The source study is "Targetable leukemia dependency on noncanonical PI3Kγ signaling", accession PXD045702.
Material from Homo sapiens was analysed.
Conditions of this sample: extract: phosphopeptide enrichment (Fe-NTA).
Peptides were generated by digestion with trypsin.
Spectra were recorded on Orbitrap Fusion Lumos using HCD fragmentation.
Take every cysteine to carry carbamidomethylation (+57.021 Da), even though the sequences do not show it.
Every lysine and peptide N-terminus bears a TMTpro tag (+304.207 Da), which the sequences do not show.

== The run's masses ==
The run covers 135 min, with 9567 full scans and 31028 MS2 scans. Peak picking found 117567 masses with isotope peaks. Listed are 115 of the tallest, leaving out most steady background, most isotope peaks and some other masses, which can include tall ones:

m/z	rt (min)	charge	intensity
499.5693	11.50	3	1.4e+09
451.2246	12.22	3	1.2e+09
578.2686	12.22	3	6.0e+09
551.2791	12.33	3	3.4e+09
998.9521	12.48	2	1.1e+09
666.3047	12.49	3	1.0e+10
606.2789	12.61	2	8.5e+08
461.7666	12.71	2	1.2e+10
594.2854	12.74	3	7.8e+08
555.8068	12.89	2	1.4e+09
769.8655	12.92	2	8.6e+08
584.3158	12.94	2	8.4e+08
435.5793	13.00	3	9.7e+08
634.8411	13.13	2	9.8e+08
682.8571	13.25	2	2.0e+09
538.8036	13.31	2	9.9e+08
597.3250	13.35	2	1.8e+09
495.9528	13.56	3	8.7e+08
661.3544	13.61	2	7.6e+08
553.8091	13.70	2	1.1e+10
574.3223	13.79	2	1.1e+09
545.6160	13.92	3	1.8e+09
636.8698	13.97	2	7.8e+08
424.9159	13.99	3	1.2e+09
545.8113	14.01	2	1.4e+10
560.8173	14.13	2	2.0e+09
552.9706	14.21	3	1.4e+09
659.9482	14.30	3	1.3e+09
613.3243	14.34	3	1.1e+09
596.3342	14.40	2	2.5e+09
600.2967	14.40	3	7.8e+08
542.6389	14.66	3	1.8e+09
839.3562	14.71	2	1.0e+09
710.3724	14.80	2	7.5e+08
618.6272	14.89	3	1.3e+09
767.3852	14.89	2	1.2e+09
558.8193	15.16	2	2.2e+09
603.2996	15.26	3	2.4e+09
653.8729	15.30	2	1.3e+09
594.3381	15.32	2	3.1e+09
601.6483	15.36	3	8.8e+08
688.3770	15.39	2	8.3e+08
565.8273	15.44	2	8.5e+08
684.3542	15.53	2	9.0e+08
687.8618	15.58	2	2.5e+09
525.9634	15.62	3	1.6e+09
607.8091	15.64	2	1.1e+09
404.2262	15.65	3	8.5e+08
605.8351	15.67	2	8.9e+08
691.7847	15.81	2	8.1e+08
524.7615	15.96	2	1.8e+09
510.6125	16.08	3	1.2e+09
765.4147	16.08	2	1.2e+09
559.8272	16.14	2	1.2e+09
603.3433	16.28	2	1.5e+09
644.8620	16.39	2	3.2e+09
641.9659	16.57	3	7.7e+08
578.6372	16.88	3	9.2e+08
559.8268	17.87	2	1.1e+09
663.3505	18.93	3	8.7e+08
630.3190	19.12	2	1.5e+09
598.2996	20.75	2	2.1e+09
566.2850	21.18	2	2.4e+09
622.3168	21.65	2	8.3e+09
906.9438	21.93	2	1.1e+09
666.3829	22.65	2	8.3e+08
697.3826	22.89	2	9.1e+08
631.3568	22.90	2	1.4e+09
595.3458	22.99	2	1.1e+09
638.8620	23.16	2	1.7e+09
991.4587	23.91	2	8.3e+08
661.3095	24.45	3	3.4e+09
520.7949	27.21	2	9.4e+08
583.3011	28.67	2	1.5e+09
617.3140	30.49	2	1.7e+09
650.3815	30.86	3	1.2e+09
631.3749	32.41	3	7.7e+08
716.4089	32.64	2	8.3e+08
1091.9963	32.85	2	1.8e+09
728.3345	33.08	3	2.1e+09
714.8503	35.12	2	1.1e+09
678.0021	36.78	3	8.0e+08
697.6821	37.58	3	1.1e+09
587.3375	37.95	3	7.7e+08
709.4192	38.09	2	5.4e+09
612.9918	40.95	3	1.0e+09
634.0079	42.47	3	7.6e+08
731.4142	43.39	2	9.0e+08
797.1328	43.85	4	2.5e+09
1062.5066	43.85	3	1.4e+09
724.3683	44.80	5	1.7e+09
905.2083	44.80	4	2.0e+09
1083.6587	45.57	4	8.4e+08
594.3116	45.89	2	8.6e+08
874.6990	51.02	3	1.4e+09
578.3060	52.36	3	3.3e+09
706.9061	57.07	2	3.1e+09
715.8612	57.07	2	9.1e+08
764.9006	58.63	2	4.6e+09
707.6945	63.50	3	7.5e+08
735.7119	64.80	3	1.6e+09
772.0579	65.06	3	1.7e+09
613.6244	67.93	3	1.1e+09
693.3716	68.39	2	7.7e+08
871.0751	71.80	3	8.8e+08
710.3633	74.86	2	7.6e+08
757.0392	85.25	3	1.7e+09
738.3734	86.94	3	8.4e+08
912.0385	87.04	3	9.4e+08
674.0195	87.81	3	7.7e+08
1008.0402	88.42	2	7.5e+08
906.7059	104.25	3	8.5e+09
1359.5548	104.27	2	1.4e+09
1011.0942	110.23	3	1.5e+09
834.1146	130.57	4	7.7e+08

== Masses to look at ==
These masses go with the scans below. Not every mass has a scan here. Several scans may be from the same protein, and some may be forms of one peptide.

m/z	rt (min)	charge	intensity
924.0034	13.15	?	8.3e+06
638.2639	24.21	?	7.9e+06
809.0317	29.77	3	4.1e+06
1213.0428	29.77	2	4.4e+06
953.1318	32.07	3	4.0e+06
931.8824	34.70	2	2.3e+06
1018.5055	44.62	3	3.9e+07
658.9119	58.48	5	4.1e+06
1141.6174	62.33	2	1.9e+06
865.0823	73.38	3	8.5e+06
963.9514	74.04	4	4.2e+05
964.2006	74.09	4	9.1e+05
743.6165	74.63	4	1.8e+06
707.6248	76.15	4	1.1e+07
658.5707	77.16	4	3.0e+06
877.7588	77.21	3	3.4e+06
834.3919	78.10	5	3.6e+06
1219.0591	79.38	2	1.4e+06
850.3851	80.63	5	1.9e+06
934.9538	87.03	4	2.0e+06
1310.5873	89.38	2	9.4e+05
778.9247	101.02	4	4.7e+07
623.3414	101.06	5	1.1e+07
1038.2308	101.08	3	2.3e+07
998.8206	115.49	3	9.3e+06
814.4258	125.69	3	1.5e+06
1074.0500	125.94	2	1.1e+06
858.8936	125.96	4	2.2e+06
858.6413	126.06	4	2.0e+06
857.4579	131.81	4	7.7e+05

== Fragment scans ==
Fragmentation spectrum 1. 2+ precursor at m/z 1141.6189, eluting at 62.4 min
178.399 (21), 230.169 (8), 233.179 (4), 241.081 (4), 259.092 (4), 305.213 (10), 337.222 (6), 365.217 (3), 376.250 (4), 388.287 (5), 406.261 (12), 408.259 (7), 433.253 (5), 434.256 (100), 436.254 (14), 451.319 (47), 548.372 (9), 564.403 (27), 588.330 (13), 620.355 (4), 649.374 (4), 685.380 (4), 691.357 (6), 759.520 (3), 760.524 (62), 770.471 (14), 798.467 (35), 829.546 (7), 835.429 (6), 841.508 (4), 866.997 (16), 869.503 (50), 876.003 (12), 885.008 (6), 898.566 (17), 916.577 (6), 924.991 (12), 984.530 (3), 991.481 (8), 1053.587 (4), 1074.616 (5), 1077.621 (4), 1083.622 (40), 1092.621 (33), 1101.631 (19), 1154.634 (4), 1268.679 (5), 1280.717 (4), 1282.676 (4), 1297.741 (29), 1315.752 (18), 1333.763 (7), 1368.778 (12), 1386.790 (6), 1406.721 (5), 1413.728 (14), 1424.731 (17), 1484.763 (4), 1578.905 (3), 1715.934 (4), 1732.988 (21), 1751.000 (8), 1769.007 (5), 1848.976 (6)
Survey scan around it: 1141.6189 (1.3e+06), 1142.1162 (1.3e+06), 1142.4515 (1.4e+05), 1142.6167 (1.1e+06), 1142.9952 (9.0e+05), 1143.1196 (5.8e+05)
Best match: EPGPIAPSTNSS[+79.9663]PVLK (95%)
Assignments:
b1: 434.256
y4: 760.524
b6: 869.503
y1: 451.319
b5: 798.467
p-H3PO4++: 1092.621
y2: 564.403
y10-H3PO4: 1315.752
b12-H3PO4: 1424.731
int(PGPIA): 436.254
y10: 1413.728
a5: 770.471
b3: 588.330
y15-H3PO4++: 876.003
y15++: 924.991
a1: 406.261
cleaved tag: 305.213
y15-H3PO4: 1751.000
y5-H3PO4: 829.546
y11-H3PO4: 1386.790
y6-H3PO4: 916.577
y15: 1848.976
b10: 1268.679
a6: 841.508
y11: 1484.763
b9: 1154.634
b8: 1053.587
b4: 685.380
int(PGPI): 365.217

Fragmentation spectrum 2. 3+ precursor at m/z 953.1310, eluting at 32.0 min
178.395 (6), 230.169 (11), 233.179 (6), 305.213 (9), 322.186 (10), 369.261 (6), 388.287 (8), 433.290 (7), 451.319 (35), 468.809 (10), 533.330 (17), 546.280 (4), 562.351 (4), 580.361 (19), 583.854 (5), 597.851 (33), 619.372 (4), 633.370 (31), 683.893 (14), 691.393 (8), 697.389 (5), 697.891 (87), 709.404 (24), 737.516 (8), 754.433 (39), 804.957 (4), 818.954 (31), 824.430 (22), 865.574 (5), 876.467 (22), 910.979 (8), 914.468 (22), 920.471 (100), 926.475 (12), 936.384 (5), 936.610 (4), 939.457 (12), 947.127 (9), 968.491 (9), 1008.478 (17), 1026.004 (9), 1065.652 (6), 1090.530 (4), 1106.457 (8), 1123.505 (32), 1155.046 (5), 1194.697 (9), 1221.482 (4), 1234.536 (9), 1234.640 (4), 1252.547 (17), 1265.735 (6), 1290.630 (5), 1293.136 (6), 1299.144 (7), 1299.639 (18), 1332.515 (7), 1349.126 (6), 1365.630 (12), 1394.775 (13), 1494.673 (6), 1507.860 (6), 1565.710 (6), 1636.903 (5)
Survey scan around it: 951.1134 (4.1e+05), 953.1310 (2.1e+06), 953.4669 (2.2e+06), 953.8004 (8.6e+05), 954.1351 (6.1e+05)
Best match: KGAAEEAELEDS[+79.9663]DDEEK (99%)
Assignments:
p-H3PO4+++: 920.471
b8++: 697.891
b9++: 754.433
y1: 451.319
b6++: 597.851
y7-H3PO4: 1123.505
b7++: 633.370
b10++: 818.954
y3: 709.404
b11++: 876.467
y4: 824.430
y2: 580.361
b5++: 533.330
y8-H3PO4: 1252.547
y6-H3PO4: 1008.478
b8: 1394.775
y9-H3PO4: 1365.630
y5: 939.457
b4++: 468.809
cleaved tag: 305.213
p-H2O+++: 947.127
b14-H3PO4++: 1026.004
b6: 1194.697
b13-H3PO4++: 968.491
y3-H2O: 691.393
b12-H3PO4++: 910.979
y6: 1106.457
b1: 737.516
b3++: 433.290
y8-H2O: 1332.515
b9: 1507.860
b5: 1065.652
y10-H3PO4: 1494.673
y11-H3PO4: 1565.710
b1++: 369.261
b7: 1265.735
b16-H3PO4++: 1155.046
b10: 1636.903
b3: 865.574
y7: 1221.482
b4: 936.610
y2-H2O: 562.351
b15-H3PO4++: 1090.530

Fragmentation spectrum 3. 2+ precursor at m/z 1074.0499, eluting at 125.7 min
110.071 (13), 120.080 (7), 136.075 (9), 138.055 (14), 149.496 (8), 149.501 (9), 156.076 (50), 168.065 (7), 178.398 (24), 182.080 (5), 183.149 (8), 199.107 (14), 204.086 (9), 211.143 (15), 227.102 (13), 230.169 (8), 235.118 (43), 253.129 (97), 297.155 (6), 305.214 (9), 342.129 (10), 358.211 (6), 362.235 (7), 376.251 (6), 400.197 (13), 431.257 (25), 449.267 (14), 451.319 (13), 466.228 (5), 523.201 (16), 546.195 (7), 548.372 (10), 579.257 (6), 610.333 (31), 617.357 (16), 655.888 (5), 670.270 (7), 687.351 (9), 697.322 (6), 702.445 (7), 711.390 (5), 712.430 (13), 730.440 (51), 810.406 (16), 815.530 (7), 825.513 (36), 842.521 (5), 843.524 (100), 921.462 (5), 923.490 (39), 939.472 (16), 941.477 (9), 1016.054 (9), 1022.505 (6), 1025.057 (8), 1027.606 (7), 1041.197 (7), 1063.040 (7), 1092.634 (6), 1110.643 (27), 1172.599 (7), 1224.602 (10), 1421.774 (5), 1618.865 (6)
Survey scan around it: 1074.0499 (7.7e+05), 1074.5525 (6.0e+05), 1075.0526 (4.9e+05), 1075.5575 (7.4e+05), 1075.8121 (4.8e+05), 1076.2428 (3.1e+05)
Best match: GS[+79.9663]PALLPSTPTMPLFPH (70%); alternatively GSPALLPST[+79.9663]PTMPLFPH (25%)
Positional isomers that this scan does not fully resolve.
Assignments for the first candidate:
y2: 253.129
y1: 156.076
y2-H2O: 235.118
b6: 923.490
b6-H3PO4: 825.513
y5: 610.333
b9-H3PO4: 1110.643
b2-H3PO4: 431.257
b5: 810.406
y8: 939.472
int(LP): 211.143
int(TP): 199.107
y3: 400.197
b5-H3PO4: 712.430
H immonium: 110.071
y11: 1224.602
cleaved tag: 305.214
int(PTMPLF): 687.351
p-H3PO4++: 1025.057
int(LP-CO): 183.149
b1: 362.235
F immonium: 120.080
int(PLF): 358.211
b4: 697.322
y9-H2O: 1022.505
y15: 1618.865
y8-H2O: 921.462

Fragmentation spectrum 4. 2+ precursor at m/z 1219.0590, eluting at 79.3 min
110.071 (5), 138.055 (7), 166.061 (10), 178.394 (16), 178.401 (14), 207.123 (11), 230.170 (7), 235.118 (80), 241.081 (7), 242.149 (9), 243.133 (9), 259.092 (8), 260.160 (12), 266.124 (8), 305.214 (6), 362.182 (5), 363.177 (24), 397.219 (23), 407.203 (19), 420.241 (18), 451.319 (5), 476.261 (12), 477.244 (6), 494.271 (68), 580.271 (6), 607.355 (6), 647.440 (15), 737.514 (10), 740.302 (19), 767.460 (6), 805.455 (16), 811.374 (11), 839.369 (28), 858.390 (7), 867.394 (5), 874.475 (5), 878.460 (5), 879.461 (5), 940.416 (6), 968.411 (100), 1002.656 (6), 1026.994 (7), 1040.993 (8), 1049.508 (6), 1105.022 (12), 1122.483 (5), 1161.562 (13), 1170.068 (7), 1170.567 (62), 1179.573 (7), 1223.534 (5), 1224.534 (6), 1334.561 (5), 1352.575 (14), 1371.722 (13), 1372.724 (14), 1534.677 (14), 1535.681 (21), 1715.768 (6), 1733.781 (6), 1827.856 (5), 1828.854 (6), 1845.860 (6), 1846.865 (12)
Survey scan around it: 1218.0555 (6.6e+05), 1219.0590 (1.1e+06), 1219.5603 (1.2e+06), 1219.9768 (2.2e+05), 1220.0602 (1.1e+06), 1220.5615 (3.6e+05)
Best match: DCCVEPGTELS[+79.9663]PTLPHQL (99%)
Assignments:
b5: 968.411
int(PH): 235.118
y4: 494.271
b4: 839.369
int(PHQ): 363.177
y3: 397.219
b11-H3PO4 13C: 1535.681
b3: 740.302
b1: 420.241
y7: 805.455
b11-H3PO4: 1534.677
y13-H3PO4 13C: 1372.724
b9: 1352.575
y13-H3PO4: 1371.722
y4-H2O: 476.261
b14-H3PO4 13C: 1846.865
y2: 260.160
a4: 811.374
int(PH-CO): 207.123
y2-H2O: 242.149
y2-NH3: 243.133
int(HQ): 266.124
p-H3PO4++: 1170.068
b2: 580.271
b14-H3PO4: 1845.860
y4-NH3: 477.244
y5: 607.355
a5: 940.416
cleaved tag: 305.214
b8 13C: 1224.534
H immonium: 110.071
b8: 1223.534
b7: 1122.483
y8-H3PO4: 874.475
b9-H2O: 1334.561

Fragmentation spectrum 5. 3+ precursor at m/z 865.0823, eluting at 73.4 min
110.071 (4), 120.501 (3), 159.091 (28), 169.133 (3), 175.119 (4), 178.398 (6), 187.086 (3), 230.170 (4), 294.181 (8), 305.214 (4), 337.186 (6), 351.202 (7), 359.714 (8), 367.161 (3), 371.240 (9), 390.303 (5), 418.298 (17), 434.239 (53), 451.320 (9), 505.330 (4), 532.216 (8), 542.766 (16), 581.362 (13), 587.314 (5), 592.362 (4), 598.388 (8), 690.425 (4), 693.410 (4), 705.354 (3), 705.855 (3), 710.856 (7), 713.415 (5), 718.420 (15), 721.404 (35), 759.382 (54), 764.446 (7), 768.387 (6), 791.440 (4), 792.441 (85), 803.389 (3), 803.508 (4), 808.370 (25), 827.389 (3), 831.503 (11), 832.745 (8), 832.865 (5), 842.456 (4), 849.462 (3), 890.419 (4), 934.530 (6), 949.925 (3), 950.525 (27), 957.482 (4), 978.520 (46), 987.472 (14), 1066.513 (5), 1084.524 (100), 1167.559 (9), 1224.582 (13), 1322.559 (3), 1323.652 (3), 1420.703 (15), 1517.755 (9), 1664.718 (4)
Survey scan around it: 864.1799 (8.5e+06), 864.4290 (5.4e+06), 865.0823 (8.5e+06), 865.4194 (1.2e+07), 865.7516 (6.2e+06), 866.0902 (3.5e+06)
Best match: ISSEAWPPVGT[+79.9663]PPSSESEPVR (90%)
Assignments:
y10: 1084.524
b5: 792.441
y15-H3PO4++: 759.382
b6: 978.520
b4: 721.404
W immonium: 159.091
a6: 950.525
y15++: 808.370
b1: 418.298
y10++: 542.766
y14-H3PO4: 1420.703
y9: 987.472
y12-H3PO4: 1224.582
y15-H3PO4: 1517.755
y3: 371.240
y11-H3PO4: 1167.559
int(PPVGT[+79.9663]): 532.216
int(PPV): 294.181
a5: 764.446
y14-H3PO4++: 710.856
int(PPVG): 351.202
y5: 587.314
a1: 390.303
y10-H2O: 1066.513
b2: 505.330
a4: 693.410
y8: 890.419
y1: 175.119
cleaved tag: 305.214
b3: 592.362
y12: 1322.559
y13-H3PO4: 1323.652
y7: 803.389

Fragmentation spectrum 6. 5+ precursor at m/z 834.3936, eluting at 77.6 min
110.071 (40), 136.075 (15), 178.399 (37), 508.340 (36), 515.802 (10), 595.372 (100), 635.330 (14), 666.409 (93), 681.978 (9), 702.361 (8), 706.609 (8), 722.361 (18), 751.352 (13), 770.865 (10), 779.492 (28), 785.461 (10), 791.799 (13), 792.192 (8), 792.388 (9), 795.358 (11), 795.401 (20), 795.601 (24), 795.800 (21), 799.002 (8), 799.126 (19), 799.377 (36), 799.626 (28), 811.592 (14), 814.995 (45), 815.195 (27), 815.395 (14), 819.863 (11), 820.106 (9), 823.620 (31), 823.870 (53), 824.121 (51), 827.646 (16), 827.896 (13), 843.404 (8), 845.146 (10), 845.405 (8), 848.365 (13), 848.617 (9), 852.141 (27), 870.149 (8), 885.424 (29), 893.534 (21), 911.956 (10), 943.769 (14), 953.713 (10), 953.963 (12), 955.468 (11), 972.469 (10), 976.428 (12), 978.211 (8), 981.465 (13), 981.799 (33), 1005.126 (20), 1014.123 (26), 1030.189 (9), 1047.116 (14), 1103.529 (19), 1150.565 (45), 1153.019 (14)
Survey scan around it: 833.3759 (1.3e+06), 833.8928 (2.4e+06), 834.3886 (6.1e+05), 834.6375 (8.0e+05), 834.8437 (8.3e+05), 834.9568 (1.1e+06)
Best match: SQDSYPVS[+79.9663]PRPFSS[+79.9663]PSMSPSHGMNIHNLASGK (35%); alternatively SQDSYPVS[+79.9663]PRPFSSPSMS[+79.9663]PSHGMNIHNLASGK (25%); alternatively SQDSYPVS[+79.9663]PRPFSSPSMSPS[+79.9663]HGMNIHNLASGK (10%); alternatively SQDSYPVS[+79.9663]PRPFS[+79.9663]SPSMSPSHGMNIHNLASGK (10%)
Positional isomers that this scan does not fully resolve.
Assignments for the first candidate:
y3: 595.372
y4: 666.409
b8-H3PO4: 1150.565
H immonium: 110.071
y2: 508.340
b5: 885.424
y5: 779.492
y6: 893.534
b4: 722.361
Y immonium: 136.075
b3: 635.330
b10++: 751.352
y7++: 515.802
b10-H3PO4++: 702.361

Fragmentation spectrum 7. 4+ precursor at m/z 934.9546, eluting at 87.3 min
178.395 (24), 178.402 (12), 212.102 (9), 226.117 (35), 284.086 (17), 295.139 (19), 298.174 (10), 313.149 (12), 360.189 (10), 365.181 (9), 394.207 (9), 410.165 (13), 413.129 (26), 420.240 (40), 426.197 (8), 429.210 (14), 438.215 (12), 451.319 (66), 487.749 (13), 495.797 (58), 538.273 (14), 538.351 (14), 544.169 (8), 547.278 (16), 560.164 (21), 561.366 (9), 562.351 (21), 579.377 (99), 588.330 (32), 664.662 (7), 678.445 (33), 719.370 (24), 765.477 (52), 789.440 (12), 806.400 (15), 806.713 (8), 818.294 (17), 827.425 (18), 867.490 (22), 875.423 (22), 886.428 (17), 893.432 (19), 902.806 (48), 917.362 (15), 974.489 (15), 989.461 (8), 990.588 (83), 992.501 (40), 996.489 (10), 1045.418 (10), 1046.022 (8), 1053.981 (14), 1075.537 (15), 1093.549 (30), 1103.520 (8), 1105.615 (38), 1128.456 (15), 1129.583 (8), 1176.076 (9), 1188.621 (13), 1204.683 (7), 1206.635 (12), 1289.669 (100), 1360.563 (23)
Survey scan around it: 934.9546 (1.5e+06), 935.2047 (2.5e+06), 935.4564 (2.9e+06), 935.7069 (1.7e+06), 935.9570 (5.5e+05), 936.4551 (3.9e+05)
Best match: DPAMSSVTLT[+79.9663]PPTS[+79.9663]PEEVQTVDPQSVQK (80%); alternatively DPAMSSVTLTPPT[+79.9663]S[+79.9663]PEEVQTVDPQSVQK (10%); alternatively DPAMSSVTLT[+79.9663]PPT[+79.9663]SPEEVQTVDPQSVQK (10%)
Positional isomers that this scan does not fully resolve.
Assignments for the first candidate:
b10-H3PO4: 1289.669
y2: 579.377
y6: 990.588
y1: 451.319
y6++: 495.797
y4: 765.477
b1: 420.240
b7: 992.501
y7: 1105.615
int(PQ): 226.117
y3: 678.445
b3: 588.330
b8: 1093.549
b4: 719.370
b6-H2O: 875.423
y2-NH3: 562.351
int(PQS-H2O): 295.139
b6: 893.432
b5: 806.400
b7-H2O: 974.489
b8-H2O: 1075.537
b9-H2O: 1188.621
int(PQS): 313.149
b9: 1206.635
y2-H2O: 561.366
y8: 1204.683

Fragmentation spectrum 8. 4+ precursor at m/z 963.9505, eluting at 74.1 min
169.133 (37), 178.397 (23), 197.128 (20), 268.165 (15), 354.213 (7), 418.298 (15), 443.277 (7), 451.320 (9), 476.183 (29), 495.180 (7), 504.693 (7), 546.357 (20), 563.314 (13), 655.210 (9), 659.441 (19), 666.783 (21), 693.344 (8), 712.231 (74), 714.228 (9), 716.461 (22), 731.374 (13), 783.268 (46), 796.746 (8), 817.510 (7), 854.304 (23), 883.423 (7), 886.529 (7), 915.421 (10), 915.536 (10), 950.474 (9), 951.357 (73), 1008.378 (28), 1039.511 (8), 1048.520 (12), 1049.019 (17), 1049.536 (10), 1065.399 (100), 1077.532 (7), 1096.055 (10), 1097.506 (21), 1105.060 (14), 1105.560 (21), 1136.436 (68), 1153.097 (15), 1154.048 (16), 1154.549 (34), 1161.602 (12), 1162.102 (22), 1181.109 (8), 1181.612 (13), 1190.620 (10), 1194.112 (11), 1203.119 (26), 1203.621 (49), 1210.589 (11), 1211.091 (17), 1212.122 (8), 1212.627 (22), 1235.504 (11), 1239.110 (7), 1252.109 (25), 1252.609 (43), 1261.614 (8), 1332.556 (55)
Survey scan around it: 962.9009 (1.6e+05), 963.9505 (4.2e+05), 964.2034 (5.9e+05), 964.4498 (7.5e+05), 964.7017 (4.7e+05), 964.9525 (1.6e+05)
Best match: LQLGTS[+79.9663]QEGQGQTASHGELLTPVAGGPAAGCCCR (85%); alternatively LQLGTSQEGQGQTAS[+79.9663]HGELLTPVAGGPAAGCCCR (10%)
Positional isomers that this scan does not fully resolve.
Assignments for the first candidate:
y10: 1065.399
y5: 712.231
y8: 951.357
y11: 1136.436
y13: 1332.556
y6: 783.268
b21-NH3++: 1252.609
int(PV-CO): 169.133
b19++ 13C: 1154.549
y8++: 476.183
y9: 1008.378
b21-H2O++: 1252.109
y7: 854.304
b20-H3PO4++ 13C: 1162.102
b4: 716.461
b21-H3PO4++ 13C: 1212.627
y13++: 666.783
b19-H3PO4++ 13C: 1105.560
b18++: 1097.506
int(PV): 197.128
b2: 546.357
b3: 659.441
b20++ 13C: 1211.091
b18-H3PO4++ 13C: 1049.019
b19++: 1154.048
b1: 418.298
int(PVA): 268.165
b19-H3PO4++: 1105.060
b18-H3PO4++: 1048.520
b20-H3PO4++: 1161.602
y12: 1235.504
b20++: 1210.589
y4: 655.210
b21-H3PO4++: 1212.122
y3: 495.180
b6-H3PO4: 886.529
b5: 817.510
y9++: 504.693

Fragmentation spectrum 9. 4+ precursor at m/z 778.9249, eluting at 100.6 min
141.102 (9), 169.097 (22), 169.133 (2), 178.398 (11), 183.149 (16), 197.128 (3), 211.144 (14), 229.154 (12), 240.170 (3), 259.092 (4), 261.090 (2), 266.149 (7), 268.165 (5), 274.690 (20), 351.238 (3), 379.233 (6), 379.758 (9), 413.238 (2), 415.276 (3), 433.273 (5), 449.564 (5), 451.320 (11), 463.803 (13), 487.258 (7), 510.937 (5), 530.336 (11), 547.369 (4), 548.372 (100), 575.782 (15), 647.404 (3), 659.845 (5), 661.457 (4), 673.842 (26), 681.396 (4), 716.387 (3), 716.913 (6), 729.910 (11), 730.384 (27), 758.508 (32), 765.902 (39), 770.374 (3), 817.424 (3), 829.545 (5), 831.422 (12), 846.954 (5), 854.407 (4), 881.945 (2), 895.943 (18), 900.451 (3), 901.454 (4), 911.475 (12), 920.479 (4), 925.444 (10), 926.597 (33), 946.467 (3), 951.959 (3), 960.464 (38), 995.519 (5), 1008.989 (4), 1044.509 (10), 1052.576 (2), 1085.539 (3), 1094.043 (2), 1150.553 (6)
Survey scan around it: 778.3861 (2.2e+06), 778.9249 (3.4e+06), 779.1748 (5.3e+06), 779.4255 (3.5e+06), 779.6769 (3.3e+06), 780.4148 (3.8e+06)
Best match: RS[+79.9663]PEAPQPVIAMEEPAVPAPLPK (99%)
Assignments:
y2: 548.372
b11++: 765.902
b14++: 960.464
y6: 926.597
y4: 758.508
b10++: 730.384
b9++: 673.842
int(AP): 169.097
y2++: 274.690
b13++: 895.943
int(PL-CO): 183.149
b7++: 575.782
int(PL): 211.144
y6++: 463.803
b12++: 831.422
b14-H3PO4++: 911.475
b2-H3PO4: 530.336
y1: 451.320
b5: 925.444
b16++: 1044.509
int(AP-CO): 141.102
y4++: 379.758
int(PAP): 266.149
b7: 1150.553
int(PAPL): 379.233
b11-H3PO4++: 716.913
int(PAV): 268.165
y5: 829.545
b13-H3PO4++: 846.954
b16-H3PO4++: 995.519
b4: 854.407
y3: 661.457
b10-H3PO4++: 681.396
b15++: 1008.989
int(EE): 259.092
y5++: 415.276
b14-NH3++: 951.959
b17-NH3++: 1085.539
int(PV): 197.128
int(ME): 261.090
int(PV-CO): 169.133
b17++: 1094.043
b7-H3PO4: 1052.576

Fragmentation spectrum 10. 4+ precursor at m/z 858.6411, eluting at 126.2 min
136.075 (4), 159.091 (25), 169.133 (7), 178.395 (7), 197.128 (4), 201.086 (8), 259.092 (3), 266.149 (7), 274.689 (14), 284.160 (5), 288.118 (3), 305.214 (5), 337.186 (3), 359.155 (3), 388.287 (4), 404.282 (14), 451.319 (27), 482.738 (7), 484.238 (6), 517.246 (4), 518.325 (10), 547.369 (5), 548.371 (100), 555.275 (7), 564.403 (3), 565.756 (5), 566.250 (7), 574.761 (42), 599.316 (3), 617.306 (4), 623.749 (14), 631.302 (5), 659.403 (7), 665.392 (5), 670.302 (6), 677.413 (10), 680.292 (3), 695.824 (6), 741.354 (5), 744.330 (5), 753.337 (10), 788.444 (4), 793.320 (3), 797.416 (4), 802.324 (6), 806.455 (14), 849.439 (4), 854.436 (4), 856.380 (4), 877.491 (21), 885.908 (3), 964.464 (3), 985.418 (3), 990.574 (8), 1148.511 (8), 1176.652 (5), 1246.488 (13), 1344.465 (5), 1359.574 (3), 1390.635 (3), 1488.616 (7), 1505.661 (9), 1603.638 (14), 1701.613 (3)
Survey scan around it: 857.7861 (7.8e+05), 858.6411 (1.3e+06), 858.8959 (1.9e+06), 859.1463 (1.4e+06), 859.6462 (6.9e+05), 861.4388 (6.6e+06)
Best match: VNFS[+79.9663]DDS[+79.9663]DLEDPVSAEAWLAEEPK (99%)
Assignments:
y2: 548.371
y1: 451.319
W immonium: 159.091
y5: 877.491
y2++: 274.689
b1: 404.282
b11-H3PO4: 1603.638
y4: 806.455
b8-H3PO4: 1246.488
y3: 677.413
b2: 518.325
int(AE): 201.086
y6: 990.574
b10-H3PO4: 1488.616
int(PVS-H2O): 266.149
int(PVSAEA): 555.275
int(PV-CO): 169.133
y3-H2O: 659.403
int(PVSAE): 484.238
b8: 1344.465
b3: 665.392
y7: 1176.652
cleaved tag: 305.214
int(PVS): 284.160
y4-H2O: 788.444
b5-H3PO4: 849.439
int(PV): 197.128
b9-H3PO4: 1359.574
int(SAEA): 359.155
int(SAE): 288.118
int(EE): 259.092
b11: 1701.613
b6-H3PO4: 964.464

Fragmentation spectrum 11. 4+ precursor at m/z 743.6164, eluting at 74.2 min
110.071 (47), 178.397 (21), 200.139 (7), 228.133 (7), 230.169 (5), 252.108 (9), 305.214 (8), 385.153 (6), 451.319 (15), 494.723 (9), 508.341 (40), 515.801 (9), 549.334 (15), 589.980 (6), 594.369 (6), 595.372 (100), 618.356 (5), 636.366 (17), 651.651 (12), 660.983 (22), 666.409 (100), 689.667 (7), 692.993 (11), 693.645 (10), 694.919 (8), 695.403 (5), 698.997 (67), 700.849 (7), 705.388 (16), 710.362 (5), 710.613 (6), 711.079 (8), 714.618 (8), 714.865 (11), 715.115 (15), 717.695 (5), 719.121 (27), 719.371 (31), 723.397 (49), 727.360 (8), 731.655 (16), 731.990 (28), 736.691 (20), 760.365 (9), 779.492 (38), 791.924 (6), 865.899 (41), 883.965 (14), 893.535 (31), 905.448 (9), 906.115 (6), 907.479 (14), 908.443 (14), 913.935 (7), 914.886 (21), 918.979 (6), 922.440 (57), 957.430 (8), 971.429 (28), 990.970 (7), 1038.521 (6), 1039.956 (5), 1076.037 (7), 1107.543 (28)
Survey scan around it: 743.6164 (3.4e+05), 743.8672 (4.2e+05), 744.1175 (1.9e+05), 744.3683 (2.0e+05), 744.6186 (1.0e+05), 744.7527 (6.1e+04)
Best match: PFSSPSMS[+79.9663]PSHGMNIHNLASGK (98%)
Assignments:
y4: 666.409
y3: 595.372
b15-H3PO4++: 922.440
b4: 723.397
H immonium: 110.071
b14-H3PO4++: 865.899
y2: 508.341
y5: 779.492
y6: 893.535
p-H3PO4++++ 13C: 719.371
b15++: 971.429
b17+++ 13C: 731.990
b8-H3PO4: 1107.543
p-H3PO4++++: 719.121
b14++: 914.886
b3: 636.366
b4-H2O: 705.388
b17+++: 731.655
y1: 451.319
b2: 549.334
b6: 907.479
y14++: 883.965
b16+++: 693.645
y7++: 515.801
int(HN): 252.108
cleaved tag: 305.214
int(NI): 228.133
b16-H3PO4++: 990.970
y18-H3PO4++: 1076.037
int(NI-CO): 200.139
y12++: 791.924
b7: 1038.521
a4: 695.403
b16++: 1039.956
b3-H2O: 618.356

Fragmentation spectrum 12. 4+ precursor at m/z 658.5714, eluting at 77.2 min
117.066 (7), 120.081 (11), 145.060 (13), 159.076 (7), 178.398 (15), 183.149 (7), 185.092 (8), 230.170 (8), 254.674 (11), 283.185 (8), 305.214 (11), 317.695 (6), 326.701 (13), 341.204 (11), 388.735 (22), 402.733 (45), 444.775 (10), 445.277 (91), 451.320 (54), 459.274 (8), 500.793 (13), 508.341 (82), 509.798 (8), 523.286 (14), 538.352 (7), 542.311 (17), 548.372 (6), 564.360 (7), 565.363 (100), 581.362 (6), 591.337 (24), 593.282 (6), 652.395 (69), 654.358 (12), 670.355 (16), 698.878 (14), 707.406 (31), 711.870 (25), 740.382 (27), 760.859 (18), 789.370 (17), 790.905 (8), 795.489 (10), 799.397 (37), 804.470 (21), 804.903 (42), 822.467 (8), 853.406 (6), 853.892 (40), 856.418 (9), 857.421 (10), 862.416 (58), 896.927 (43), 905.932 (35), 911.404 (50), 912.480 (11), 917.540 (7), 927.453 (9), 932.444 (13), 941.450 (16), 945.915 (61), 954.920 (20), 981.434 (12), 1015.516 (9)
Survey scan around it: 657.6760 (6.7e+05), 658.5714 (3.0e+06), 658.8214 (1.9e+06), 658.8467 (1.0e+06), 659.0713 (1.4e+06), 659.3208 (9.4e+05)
Best match: MSFEILRGS[+79.9663]DGEDSASGGK (99%)
Assignments:
y3: 565.363
y2: 508.341
y4: 652.395
b14-H2O++: 945.915
b13-H3PO4++: 862.416
y1: 451.320
b13++: 911.404
b12-H3PO4++: 804.903
b12++: 853.892
b4: 799.397
b14-H3PO4++: 905.932
b11-H3PO4++: 740.382
b10-H3PO4++: 711.870
b7++: 591.337
b14++: 954.920
b10++: 760.859
b11++: 789.370
b15-H3PO4++: 941.450
b3: 670.355
b2: 523.286
y4++: 326.701
int(SG): 145.060
b15-H2O++: 981.434
b9-H3PO4++: 654.358
F immonium: 120.081
y2++: 254.674
b5: 912.480
cleaved tag: 305.214
y3++: 283.185
int(SA): 159.076
int(SG-CO): 117.066
y4-H2O++: 317.695

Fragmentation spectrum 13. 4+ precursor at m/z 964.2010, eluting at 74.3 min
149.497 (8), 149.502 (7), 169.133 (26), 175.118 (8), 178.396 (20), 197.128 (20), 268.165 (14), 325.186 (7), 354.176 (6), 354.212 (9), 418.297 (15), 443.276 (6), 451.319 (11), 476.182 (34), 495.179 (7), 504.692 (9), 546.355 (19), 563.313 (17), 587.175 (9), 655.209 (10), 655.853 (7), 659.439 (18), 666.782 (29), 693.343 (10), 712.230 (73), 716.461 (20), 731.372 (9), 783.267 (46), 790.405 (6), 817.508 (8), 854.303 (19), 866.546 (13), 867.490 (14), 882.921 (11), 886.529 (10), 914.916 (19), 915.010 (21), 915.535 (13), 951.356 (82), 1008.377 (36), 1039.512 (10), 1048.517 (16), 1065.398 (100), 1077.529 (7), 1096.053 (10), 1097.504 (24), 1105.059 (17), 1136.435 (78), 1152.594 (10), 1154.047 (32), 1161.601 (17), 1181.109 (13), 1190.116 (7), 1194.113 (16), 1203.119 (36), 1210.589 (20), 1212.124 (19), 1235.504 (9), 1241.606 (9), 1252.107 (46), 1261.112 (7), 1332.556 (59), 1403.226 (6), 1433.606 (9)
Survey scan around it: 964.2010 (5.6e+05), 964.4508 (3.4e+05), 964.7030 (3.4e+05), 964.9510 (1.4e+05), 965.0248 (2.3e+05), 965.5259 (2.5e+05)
Best match: LQLGTS[+79.9663]QEGQGQTASHGELLTPVAGGPAAGCCCR with an M+1 precursor (95%)
Assignments:
y10: 1065.398
y8: 951.356
y11: 1136.435
y5: 712.230
y13: 1332.556
b21-H2O++: 1252.107
y6: 783.267
y9: 1008.377
y8++: 476.182
b19++: 1154.047
y13++: 666.782
int(PV-CO): 169.133
b18++: 1097.504
b4: 716.461
int(PV): 197.128
b20++: 1210.589
y7: 854.303
b21-H3PO4++: 1212.124
y18-NH3++: 914.916
b2: 546.355
b3: 659.439
b19-H3PO4++: 1105.059
b20-H3PO4++: 1161.601
b18-H3PO4++: 1048.517
b1: 418.297
int(PVA): 268.165
y4: 655.209
b6-H3PO4: 886.529
y12: 1235.504
b8: 1241.606
y9++: 504.692
y14: 1433.606
y1: 175.118
b5: 817.508
b21++: 1261.112
y3: 495.179
int(PVAG): 325.186

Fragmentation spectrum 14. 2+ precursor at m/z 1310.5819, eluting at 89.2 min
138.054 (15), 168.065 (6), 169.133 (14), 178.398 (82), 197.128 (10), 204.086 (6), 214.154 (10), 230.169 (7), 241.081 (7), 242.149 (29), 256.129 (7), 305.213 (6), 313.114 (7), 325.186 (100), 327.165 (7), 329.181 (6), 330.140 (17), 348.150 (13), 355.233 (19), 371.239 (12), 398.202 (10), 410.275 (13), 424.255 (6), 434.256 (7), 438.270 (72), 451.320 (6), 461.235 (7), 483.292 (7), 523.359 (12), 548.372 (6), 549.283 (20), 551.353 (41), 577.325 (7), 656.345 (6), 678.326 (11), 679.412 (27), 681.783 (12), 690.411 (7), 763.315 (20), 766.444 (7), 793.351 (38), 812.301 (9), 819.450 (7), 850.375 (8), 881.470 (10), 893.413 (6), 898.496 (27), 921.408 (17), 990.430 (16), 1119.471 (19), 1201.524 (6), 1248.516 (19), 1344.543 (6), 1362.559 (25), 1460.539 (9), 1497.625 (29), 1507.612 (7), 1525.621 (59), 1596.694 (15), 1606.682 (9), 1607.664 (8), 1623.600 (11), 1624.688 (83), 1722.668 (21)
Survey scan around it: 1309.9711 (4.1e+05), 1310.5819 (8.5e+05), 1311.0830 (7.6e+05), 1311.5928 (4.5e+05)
Best match: EDEDGAS[+79.9663]EENYVPVQLLQSN (99%)
Assignments:
int(PVQ): 325.186
b12-H3PO4: 1624.688
int(PVQL): 438.270
b11-H3PO4: 1525.621
int(PVQLL): 551.353
b4: 793.351
int(PVQLLQ): 679.412
y8: 898.496
b10-H3PO4: 1362.559
b12: 1722.668
b2: 549.283
b8-H3PO4: 1119.471
int(QLL): 355.233
b9-H3PO4: 1248.516
b6: 921.408
y3-H2O: 330.140
b7-H3PO4: 990.430
y3: 348.150
b3: 678.326
b11: 1623.600
y8-NH3: 881.470
b10: 1460.539
b5: 850.375
b1: 434.256
y4: 461.235
int(QLLQ): 483.292
int(VPVQ): 424.255
int(LQS): 329.181
cleaved tag: 305.213
a6: 893.413

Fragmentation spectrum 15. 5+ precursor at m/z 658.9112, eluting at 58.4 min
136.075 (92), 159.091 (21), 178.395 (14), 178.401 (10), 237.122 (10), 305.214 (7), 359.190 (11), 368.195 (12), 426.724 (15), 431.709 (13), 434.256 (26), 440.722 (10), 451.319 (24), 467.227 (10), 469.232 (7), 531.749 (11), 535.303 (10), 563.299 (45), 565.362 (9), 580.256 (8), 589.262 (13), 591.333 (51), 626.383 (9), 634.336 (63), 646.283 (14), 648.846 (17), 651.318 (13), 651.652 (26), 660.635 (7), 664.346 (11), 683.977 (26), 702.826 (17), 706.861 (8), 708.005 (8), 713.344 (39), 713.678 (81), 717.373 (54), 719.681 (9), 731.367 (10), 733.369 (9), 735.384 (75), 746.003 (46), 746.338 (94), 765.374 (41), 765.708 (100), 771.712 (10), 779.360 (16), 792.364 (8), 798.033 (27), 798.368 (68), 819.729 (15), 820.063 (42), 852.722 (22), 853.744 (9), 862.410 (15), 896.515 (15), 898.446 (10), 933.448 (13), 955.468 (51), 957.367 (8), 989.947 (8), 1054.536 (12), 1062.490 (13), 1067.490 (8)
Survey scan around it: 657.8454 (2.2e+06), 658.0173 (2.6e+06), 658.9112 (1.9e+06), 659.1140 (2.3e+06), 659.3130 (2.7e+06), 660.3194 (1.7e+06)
Best match: EEATYGVWAERDS[+79.9663]DDERPSFGGK with an M+1 precursor (99%)
Assignments:
y16+++ 13C: 746.338
Y immonium: 136.075
b4: 735.384
y18+++ 13C: 798.368
b3: 634.336
b4-H2O: 717.373
y8++: 591.333
b6: 955.468
y16+++: 746.003
b2: 563.299
y18+++: 798.033
y15+++: 683.977
b1: 434.256
y1: 451.319
W immonium: 159.091
y9++: 648.846
y6: 896.515
b7: 1054.536
b5: 898.446
a2: 535.303
y3: 565.362
y14++: 989.947
cleaved tag: 305.214

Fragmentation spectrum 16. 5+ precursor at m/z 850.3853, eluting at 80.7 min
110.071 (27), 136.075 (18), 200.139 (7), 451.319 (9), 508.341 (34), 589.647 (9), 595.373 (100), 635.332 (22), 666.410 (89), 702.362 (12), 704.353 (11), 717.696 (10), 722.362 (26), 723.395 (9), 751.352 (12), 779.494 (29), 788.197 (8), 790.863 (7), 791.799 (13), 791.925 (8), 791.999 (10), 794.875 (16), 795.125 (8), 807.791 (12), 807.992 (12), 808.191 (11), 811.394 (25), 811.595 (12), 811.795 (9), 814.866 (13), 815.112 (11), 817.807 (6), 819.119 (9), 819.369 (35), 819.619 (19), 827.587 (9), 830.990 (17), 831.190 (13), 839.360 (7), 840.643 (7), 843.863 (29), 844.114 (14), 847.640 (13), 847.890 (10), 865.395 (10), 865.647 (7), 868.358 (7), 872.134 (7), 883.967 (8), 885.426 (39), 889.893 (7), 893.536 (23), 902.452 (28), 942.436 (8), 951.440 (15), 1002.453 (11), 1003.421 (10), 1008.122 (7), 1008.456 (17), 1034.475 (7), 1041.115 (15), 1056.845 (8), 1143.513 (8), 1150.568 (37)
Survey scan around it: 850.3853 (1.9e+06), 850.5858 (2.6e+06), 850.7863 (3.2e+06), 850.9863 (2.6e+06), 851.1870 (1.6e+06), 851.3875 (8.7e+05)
Relative to scan 11, this peptide measures about 1276.45 Da heavier. The peaks in common include that scan's y1, y2, y3, y4, y5, y6, y12++ and y14++.
Best match: SQDSYPVS[+79.9663]PRPFSS[+79.9663]PSMS[+79.9663]PSHGMNIHNLASGK (60%); alternatively SQDSYPVS[+79.9663]PRPFSS[+79.9663]PS[+79.9663]MSPSHGMNIHNLASGK (10%); alternatively SQDSYPVS[+79.9663]PRPFS[+79.9663]SPSMS[+79.9663]PSHGMNIHNLASGK (10%)
Positional isomers that this scan does not fully resolve.
Assignments for the first candidate:
y3: 595.373
y4: 666.410
b5: 885.426
b8-H3PO4: 1150.568
y2: 508.341
y5: 779.494
H immonium: 110.071
b4: 722.362
y6: 893.536
b3: 635.332
Y immonium: 136.075
b14-H3PO4++: 951.440
b10++: 751.352
b10-H3PO4++: 702.362
b4-H2O: 704.353
y1: 451.319
y14+++: 589.647
y11++: 723.395
y14++: 883.967
y12++: 791.925

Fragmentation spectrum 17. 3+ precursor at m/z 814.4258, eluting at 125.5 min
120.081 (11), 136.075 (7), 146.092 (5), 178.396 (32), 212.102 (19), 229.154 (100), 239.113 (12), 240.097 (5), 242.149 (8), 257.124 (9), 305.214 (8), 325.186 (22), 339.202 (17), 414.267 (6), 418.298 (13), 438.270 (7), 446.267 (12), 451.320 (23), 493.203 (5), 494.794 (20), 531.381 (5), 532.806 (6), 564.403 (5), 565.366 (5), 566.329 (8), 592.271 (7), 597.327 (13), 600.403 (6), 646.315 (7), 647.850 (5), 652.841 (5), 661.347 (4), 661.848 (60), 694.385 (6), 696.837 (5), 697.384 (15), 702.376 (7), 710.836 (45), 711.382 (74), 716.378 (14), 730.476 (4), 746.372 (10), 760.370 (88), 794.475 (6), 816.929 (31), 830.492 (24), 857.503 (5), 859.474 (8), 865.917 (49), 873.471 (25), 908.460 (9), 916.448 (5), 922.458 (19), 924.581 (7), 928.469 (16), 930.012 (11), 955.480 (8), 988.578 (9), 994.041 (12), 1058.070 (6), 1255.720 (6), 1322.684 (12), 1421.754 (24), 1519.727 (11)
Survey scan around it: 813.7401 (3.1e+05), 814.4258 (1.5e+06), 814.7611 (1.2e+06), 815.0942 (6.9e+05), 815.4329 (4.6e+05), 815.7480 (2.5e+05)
Best match: LLS[+79.9663]TEPHEEVPNILQQPL (85%); alternatively LLST[+79.9663]EPHEEVPNILQQPL (15%)
Positional isomers that this scan does not fully resolve.
Assignments for the first candidate:
y2: 229.154
b10++: 760.370
b10-H3PO4++: 711.382
b9-H3PO4++: 661.848
b12++: 865.917
b9++: 710.836
b12-H3PO4++: 816.929
b13-H3PO4++: 873.471
b5-H3PO4: 830.492
b10-H3PO4: 1421.754
int(PNI): 325.186
b13++: 922.458
int(PN): 212.102
y3-H2O: 339.202
b5: 928.469
b1: 418.298
b8-H3PO4++: 597.327
b9-H3PO4: 1322.684
b15-H3PO4++: 994.041
b14-H3PO4++: 930.012
b10: 1519.727
int(QQ): 257.124
int(PNILQ): 566.329
int(LQ): 242.149
cleaved tag: 305.214
int(PNIL): 438.270
int(PHEEV): 592.271
b8++: 646.315
int(PNILQQ): 694.385
b7-H3PO4++: 532.806
b3-H3PO4: 600.403
b16-H3PO4++: 1058.070
b2: 531.381
int(EPHE): 493.203

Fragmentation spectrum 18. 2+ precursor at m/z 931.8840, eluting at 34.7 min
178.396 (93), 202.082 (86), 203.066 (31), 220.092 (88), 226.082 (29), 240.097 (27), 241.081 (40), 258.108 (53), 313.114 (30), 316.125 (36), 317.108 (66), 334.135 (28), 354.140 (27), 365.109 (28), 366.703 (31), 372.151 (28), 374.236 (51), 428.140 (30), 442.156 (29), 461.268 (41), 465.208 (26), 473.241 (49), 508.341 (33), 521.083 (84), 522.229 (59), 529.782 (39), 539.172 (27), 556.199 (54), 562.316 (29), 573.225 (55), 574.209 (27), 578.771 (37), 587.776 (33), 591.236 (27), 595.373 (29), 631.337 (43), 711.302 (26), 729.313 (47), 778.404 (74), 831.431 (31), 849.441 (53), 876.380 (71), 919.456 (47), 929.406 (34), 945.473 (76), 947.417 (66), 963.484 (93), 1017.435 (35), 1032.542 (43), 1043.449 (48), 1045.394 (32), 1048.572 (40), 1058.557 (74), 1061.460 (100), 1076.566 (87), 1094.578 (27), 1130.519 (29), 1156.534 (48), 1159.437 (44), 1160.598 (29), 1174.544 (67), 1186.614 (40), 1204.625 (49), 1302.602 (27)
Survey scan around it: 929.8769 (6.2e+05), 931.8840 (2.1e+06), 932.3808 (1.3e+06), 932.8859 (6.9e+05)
Best match: S[+79.9663]STS[+79.9663]FANIQENSN (75%); alternatively SS[+79.9663]TS[+79.9663]FANIQENSN (15%)
Positional isomers that this scan does not fully resolve.
Assignments for the first candidate:
b7-H3PO4: 1061.460
y2: 220.092
y2-H2O: 202.082
b5-H3PO4: 876.380
b8-H3PO4: 1174.544
b6-H3PO4: 947.417
y3-NH3: 317.108
y5-H2O: 573.225
b4-H3PO4: 729.313
b7: 1159.437
b2-H3PO4: 461.268
y3-H2O: 316.125
b6: 1045.394
y2-NH3: 203.066
b3-H3PO4: 562.316
y3: 334.135
int(QEN): 372.151
b9-H3PO4: 1302.602
y5: 591.236
int(QEN-H2O): 354.140
y5-NH3: 574.209

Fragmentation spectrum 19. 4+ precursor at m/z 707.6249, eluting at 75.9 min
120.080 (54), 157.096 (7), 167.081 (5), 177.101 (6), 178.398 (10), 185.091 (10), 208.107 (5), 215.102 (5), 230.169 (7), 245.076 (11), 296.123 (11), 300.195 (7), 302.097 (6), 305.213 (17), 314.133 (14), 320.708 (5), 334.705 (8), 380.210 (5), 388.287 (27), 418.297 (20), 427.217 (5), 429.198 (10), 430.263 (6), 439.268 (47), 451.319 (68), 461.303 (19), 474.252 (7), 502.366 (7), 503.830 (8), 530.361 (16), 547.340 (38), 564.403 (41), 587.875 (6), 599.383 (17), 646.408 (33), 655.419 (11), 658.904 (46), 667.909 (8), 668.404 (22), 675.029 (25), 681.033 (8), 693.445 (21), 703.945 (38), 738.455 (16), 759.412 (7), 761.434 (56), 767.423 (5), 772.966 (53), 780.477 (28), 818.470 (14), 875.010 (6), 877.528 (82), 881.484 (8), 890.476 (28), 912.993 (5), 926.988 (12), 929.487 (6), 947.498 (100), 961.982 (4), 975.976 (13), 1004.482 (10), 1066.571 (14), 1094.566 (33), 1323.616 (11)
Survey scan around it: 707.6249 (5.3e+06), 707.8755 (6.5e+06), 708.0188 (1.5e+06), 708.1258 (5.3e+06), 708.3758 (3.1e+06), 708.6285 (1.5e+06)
Best match: IEVDEGFCS[+79.9663]PKPSEIK (99%)
Assignments:
b6: 947.498
y5: 877.528
y1: 451.319
b4: 761.434
F immonium: 120.080
y5++: 439.268
y2: 564.403
b2: 547.340
y7++: 703.945
b7: 1094.566
b3: 646.408
b5: 890.476
y4: 780.477
y3: 693.445
b1: 418.297
cleaved tag: 305.213
int(PK): 530.361
y8-H3PO4++: 738.455
int(PSE): 314.133
a7: 1066.571
y9-H3PO4++: 818.470
b11++: 975.976
b11-H3PO4++: 926.988
int(PSE-H2O): 296.123
b9-H3PO4: 1323.616
int(DE): 245.076
y6++: 655.419
int(PS): 185.091
int(PS-CO): 157.096
int(PK-CO): 502.366
b6-H2O: 929.487
y5-H2O++: 430.263
int(DEG): 302.097
int(PS-H2O): 167.081
int(VD): 215.102
int(PSEI): 427.217

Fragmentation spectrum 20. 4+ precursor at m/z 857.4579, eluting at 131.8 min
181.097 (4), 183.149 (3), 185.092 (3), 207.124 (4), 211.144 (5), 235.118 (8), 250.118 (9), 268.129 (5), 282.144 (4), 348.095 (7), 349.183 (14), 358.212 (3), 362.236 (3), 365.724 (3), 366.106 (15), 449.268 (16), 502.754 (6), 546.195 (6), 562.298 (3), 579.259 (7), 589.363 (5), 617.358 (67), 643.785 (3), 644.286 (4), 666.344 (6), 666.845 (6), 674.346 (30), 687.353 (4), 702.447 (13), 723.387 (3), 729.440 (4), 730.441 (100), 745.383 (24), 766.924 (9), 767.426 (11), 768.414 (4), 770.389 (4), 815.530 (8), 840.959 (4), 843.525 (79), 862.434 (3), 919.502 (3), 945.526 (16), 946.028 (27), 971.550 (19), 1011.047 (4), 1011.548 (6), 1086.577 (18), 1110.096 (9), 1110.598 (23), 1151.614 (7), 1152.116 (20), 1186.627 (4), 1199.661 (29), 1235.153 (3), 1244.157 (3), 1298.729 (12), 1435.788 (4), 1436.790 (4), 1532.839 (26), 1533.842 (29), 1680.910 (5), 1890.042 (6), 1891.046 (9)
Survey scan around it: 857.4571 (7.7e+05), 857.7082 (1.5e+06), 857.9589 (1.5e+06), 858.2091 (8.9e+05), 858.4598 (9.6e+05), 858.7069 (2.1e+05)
Best match: GSPALLPST[+79.9663]PTMPLFPHVLDLLAPLDSSR (85%); alternatively GSPALLPS[+79.9663]TPTMPLFPHVLDLLAPLDSSR (10%)
Positional isomers that this scan does not fully resolve.
Assignments for the first candidate:
b5: 730.441
b6: 843.525
b4: 617.358
y6: 674.346
y14 13C: 1533.842
y11: 1199.661
y17++ 13C: 946.028
y14: 1532.839
y7: 745.383
y20++ 13C: 1110.598
y9: 971.550
y10: 1086.577
b2: 449.268
y17++: 945.526
int(PST[+79.9663]): 366.106
y3: 349.183
a5: 702.447
y12: 1298.729
y14++ 13C: 767.426
y20++: 1110.096
y14++: 766.924
y17 13C: 1891.046
int(PH): 235.118
a6: 815.530
int(PST[+79.9663]-H2O): 348.095
y21-H3PO4++: 1151.614
y18++ 13C: 1011.548
y17: 1890.042
a4: 589.363
int(LP): 211.144
y13 13C: 1436.790
int(PH-CO): 207.124
y13: 1435.788
y18++: 1011.047
int(PTMPLF): 687.353
int(PLF): 358.212
int(PHVLD): 562.298
int(SP): 185.092
int(LP-CO): 183.149
b1: 362.236

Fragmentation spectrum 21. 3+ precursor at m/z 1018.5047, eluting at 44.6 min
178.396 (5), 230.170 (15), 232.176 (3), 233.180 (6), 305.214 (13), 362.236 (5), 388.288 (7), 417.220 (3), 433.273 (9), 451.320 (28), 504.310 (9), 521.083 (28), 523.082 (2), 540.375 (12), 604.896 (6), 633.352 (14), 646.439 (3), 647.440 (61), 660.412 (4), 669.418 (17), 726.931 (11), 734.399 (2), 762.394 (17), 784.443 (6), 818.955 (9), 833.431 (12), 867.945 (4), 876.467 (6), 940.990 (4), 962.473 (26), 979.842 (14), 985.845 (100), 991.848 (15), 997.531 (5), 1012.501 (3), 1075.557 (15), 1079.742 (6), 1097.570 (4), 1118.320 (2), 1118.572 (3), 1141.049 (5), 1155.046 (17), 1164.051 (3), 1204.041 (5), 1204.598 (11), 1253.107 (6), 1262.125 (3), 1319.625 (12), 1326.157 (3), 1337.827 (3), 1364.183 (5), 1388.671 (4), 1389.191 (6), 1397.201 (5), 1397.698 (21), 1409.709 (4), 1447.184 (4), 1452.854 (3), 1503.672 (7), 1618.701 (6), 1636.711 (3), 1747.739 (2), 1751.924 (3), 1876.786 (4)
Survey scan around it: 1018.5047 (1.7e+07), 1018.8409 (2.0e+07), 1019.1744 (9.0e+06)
Best match: GAAEEAELEDS[+79.9663]DDEEKPVK (99%)
Assignments:
p-H3PO4+++: 985.845
y3: 647.440
y1: 451.320
b7: 962.473
b16-H3PO4++: 1155.046
b5: 762.394
y6++: 669.418
b8: 1075.557
b4: 633.352
cleaved tag: 305.214
y4++: 540.375
b6: 833.431
b10: 1319.625
b9: 1204.598
y7++: 726.931
b3: 504.310
b2: 433.273
y9-H3PO4++: 818.955
b12-H3PO4: 1503.672
y4: 1079.742
b13-H3PO4: 1618.701
y5++: 604.896
y8++: 784.443
b18-H3PO4++: 1253.107
y10-H3PO4++: 876.467
b1: 362.236
y12-H3PO4++: 997.531
b16++: 1204.041
y9++: 867.945
b15-H3PO4: 1876.786
y14-H3PO4++: 1097.570
y11-H3PO4++: 940.990
y6-H2O++: 660.412
y17-H3PO4++: 1262.125
y10-H3PO4: 1751.924
p-H2O+++: 1012.501
y6: 1337.827
y7: 1452.854
b14-H3PO4: 1747.739
a5: 734.399

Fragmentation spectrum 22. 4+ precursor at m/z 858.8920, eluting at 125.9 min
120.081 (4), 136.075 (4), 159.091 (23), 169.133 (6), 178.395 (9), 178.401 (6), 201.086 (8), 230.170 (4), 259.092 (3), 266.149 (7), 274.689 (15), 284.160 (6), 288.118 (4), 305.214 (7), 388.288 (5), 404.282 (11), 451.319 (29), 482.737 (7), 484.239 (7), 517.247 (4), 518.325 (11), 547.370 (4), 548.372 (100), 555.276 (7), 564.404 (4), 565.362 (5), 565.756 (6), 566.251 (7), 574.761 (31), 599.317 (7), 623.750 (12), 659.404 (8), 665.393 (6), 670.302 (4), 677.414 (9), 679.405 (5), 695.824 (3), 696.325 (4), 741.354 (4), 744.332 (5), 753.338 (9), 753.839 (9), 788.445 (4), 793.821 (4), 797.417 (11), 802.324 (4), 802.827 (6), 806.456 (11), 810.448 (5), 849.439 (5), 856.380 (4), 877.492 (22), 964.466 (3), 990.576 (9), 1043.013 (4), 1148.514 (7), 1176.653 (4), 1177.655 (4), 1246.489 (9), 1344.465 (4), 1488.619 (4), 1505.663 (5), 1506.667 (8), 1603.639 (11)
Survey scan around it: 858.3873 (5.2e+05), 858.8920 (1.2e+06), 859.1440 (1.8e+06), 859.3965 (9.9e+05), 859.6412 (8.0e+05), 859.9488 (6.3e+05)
Best match: VNFS[+79.9663]DDS[+79.9663]DLEDPVSAEAWLAEEPK with an M+1 precursor (99%)
Assignments:
y2: 548.372
y1: 451.319
W immonium: 159.091
y5: 877.492
y2++: 274.689
y4: 806.456
b11-H3PO4: 1603.639
b1: 404.282
b2: 518.325
b8-H3PO4: 1246.489
y3: 677.414
y6: 990.576
int(AE): 201.086
y3-H2O: 659.404
int(PVSAEA): 555.276
cleaved tag: 305.214
int(PVS-H2O): 266.149
int(PVSAE): 484.239
int(PVS): 284.160
b3: 665.393
b5-H3PO4: 849.439
int(SAE): 288.118
b8: 1344.465
b10-H3PO4: 1488.619
y7 13C: 1177.655
y4-H2O: 788.445
y7: 1176.653
F immonium: 120.081
int(EE): 259.092
b6-H3PO4: 964.466

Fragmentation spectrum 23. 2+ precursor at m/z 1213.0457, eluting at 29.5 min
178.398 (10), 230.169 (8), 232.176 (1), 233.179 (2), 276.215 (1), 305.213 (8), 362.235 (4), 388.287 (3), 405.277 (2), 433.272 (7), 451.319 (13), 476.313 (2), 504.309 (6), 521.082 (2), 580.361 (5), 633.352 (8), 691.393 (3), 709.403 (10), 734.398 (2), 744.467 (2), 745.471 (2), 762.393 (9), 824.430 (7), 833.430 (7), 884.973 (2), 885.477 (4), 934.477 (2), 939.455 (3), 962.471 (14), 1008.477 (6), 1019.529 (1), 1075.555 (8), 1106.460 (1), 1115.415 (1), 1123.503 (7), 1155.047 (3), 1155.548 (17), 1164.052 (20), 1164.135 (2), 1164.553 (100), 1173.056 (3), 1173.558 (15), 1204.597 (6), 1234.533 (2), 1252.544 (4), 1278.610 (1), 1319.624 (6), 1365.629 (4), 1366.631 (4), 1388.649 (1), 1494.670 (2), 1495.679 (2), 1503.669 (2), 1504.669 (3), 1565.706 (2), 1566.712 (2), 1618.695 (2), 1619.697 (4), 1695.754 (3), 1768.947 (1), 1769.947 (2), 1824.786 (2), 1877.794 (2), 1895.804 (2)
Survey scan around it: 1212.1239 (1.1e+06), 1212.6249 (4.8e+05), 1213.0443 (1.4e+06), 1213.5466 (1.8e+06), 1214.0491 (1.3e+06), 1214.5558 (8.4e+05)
Against scan 2, this peptide measures about 432.29 Da lighter. Recurring here: scan 2's y1, y2, y3, y4, y5 and y6. Moved by the same mass: scan 2's b3 to 433.272 (b2 here), b4 to 504.309 (b3 here), b5 to 633.352 (b4 here), b6 to 762.393 (b5 here), b7 to 833.430 (b6 here).
Best match: GAAEEAELEDS[+79.9663]DDEEK (99%)
Assignments:
p-H3PO4++: 1164.052
b7: 962.471
y1: 451.319
y3: 709.403
b5: 762.393
b8: 1075.555
cleaved tag: 305.213
b4: 633.352
b6: 833.430
b2: 433.272
y7-H3PO4: 1123.503
y4: 824.430
y6-H3PO4: 1008.477
b3: 504.309
b10: 1319.624
b9: 1204.597
y2: 580.361
b1: 362.235
y9-H3PO4 13C: 1366.631
y9-H3PO4: 1365.629
b13-H3PO4 13C: 1619.697
y8-H3PO4: 1252.544
y5: 939.455
b12-H3PO4 13C: 1504.669
y3-H2O: 691.393
b13-H3PO4: 1618.695
y11-H3PO4 13C: 1566.712
y10-H3PO4 13C: 1495.679
a7: 934.477
a2: 405.277
y10-H3PO4: 1494.670
b12-H3PO4: 1503.669
a5: 734.398
a3: 476.313
y11-H3PO4: 1565.706
y6: 1106.460
b11-H3PO4: 1388.649

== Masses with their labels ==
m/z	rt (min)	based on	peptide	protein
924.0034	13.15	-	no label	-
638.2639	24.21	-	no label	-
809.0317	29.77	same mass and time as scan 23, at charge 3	GAAEEAELEDS[+79.9663]DDEEK	TFIP11
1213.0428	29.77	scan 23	GAAEEAELEDS[+79.9663]DDEEK	TFIP11
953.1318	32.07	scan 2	KGAAEEAELEDS[+79.9663]DDEEK	TFIP11
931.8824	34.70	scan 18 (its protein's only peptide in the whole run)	S[+79.9663]STS[+79.9663]FANIQENSN (site uncertain)	OSTM1 (rests on one peptide)
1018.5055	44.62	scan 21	GAAEEAELEDS[+79.9663]DDEEKPVK	TFIP11
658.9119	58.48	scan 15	EEATYGVWAERDS[+79.9663]DDERPSFGGK with an M+1 precursor	TFIP11
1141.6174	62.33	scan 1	EPGPIAPSTNSS[+79.9663]PVLK	ESPL1
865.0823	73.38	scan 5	ISSEAWPPVGT[+79.9663]PPSSESEPVR	HCLS1
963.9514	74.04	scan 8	LQLGTS[+79.9663]QEGQGQTASHGELLTPVAGGPAAGCCCR (site uncertain)	CAMK1
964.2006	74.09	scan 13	LQLGTS[+79.9663]QEGQGQTASHGELLTPVAGGPAAGCCCR with an M+1 precursor	CAMK1
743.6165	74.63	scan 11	PFSSPSMS[+79.9663]PSHGMNIHNLASGK	RANBP9
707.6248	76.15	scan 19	IEVDEGFCS[+79.9663]PKPSEIK	MED13
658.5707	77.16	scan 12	MSFEILRGS[+79.9663]DGEDSASGGK	ESPL1
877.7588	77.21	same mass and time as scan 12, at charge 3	MSFEILRGS[+79.9663]DGEDSASGGK	ESPL1
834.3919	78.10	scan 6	SQDSYPVS[+79.9663]PRPFSS[+79.9663]PSMSPSHGMNIHNLASGK (only a guess)	RANBP9, if the peptide is right
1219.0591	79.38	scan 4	DCCVEPGTELS[+79.9663]PTLPHQL	CAMK1
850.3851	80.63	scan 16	SQDSYPVS[+79.9663]PRPFSS[+79.9663]PSMS[+79.9663]PSHGMNIHNLASGK (uncertain)	RANBP9, if the peptide is right
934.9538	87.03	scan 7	DPAMSSVTLT[+79.9663]PPTS[+79.9663]PEEVQTVDPQSVQK (site uncertain)	MED13
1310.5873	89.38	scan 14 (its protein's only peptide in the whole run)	EDEDGAS[+79.9663]EENYVPVQLLQSN	TRPV2 (rests on one peptide)
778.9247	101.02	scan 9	RS[+79.9663]PEAPQPVIAMEEPAVPAPLPK	HCLS1
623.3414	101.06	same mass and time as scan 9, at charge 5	RS[+79.9663]PEAPQPVIAMEEPAVPAPLPK	HCLS1
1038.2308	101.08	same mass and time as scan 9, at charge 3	RS[+79.9663]PEAPQPVIAMEEPAVPAPLPK	HCLS1
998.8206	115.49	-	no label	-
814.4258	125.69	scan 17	LLS[+79.9663]TEPHEEVPNILQQPL (site uncertain)	MED13
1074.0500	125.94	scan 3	GS[+79.9663]PALLPSTPTMPLFPH (site uncertain)	ZC3H7B
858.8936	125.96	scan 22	VNFS[+79.9663]DDS[+79.9663]DLEDPVSAEAWLAEEPK with an M+1 precursor	ESPL1
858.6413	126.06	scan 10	VNFS[+79.9663]DDS[+79.9663]DLEDPVSAEAWLAEEPK	ESPL1
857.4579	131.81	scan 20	GSPALLPST[+79.9663]PTMPLFPHVLDLLAPLDSSR (site uncertain)	ZC3H7B

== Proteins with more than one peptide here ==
- Scans 1, 10, 12 and 22: 3 peptides of Separin (ESPL1, Q14674). These scans cover residues 1115-1130, 1393-1416 and 1500-1518 of its 2120 residues.
- Scans 2, 15, 21 and 23: 4 peptides of Tuftelin-interacting protein 11 (TFIP11, Q9UBB9). These scans cover residues 47-69 and 87-106 of its 837 residues.
- Scans 3 and 20: 2 peptides of Zinc finger CCCH domain-containing protein 7B (ZC3H7B, Q9UGR2). These scans cover residues 216-244 of its 977 residues.
- Scans 4, 8 and 13: 2 peptides of Calcium/calmodulin-dependent protein kinase type 1 (CAMK1, Q14012). These scans cover residues 319-370 of its 370 residues.
- Scans 5 and 9: 2 peptides of Hematopoietic lineage cell-specific protein (HCLS1, P14317). These scans cover residues 274-296 and 298-318 of its 486 residues.
- Scans 7, 17 and 19: 3 peptides of Mediator of RNA polymerase II transcription subunit 13 (MED13, Q9UHV7). These scans cover residues 317-344, 882-897 and 2046-2063 of its 2174 residues.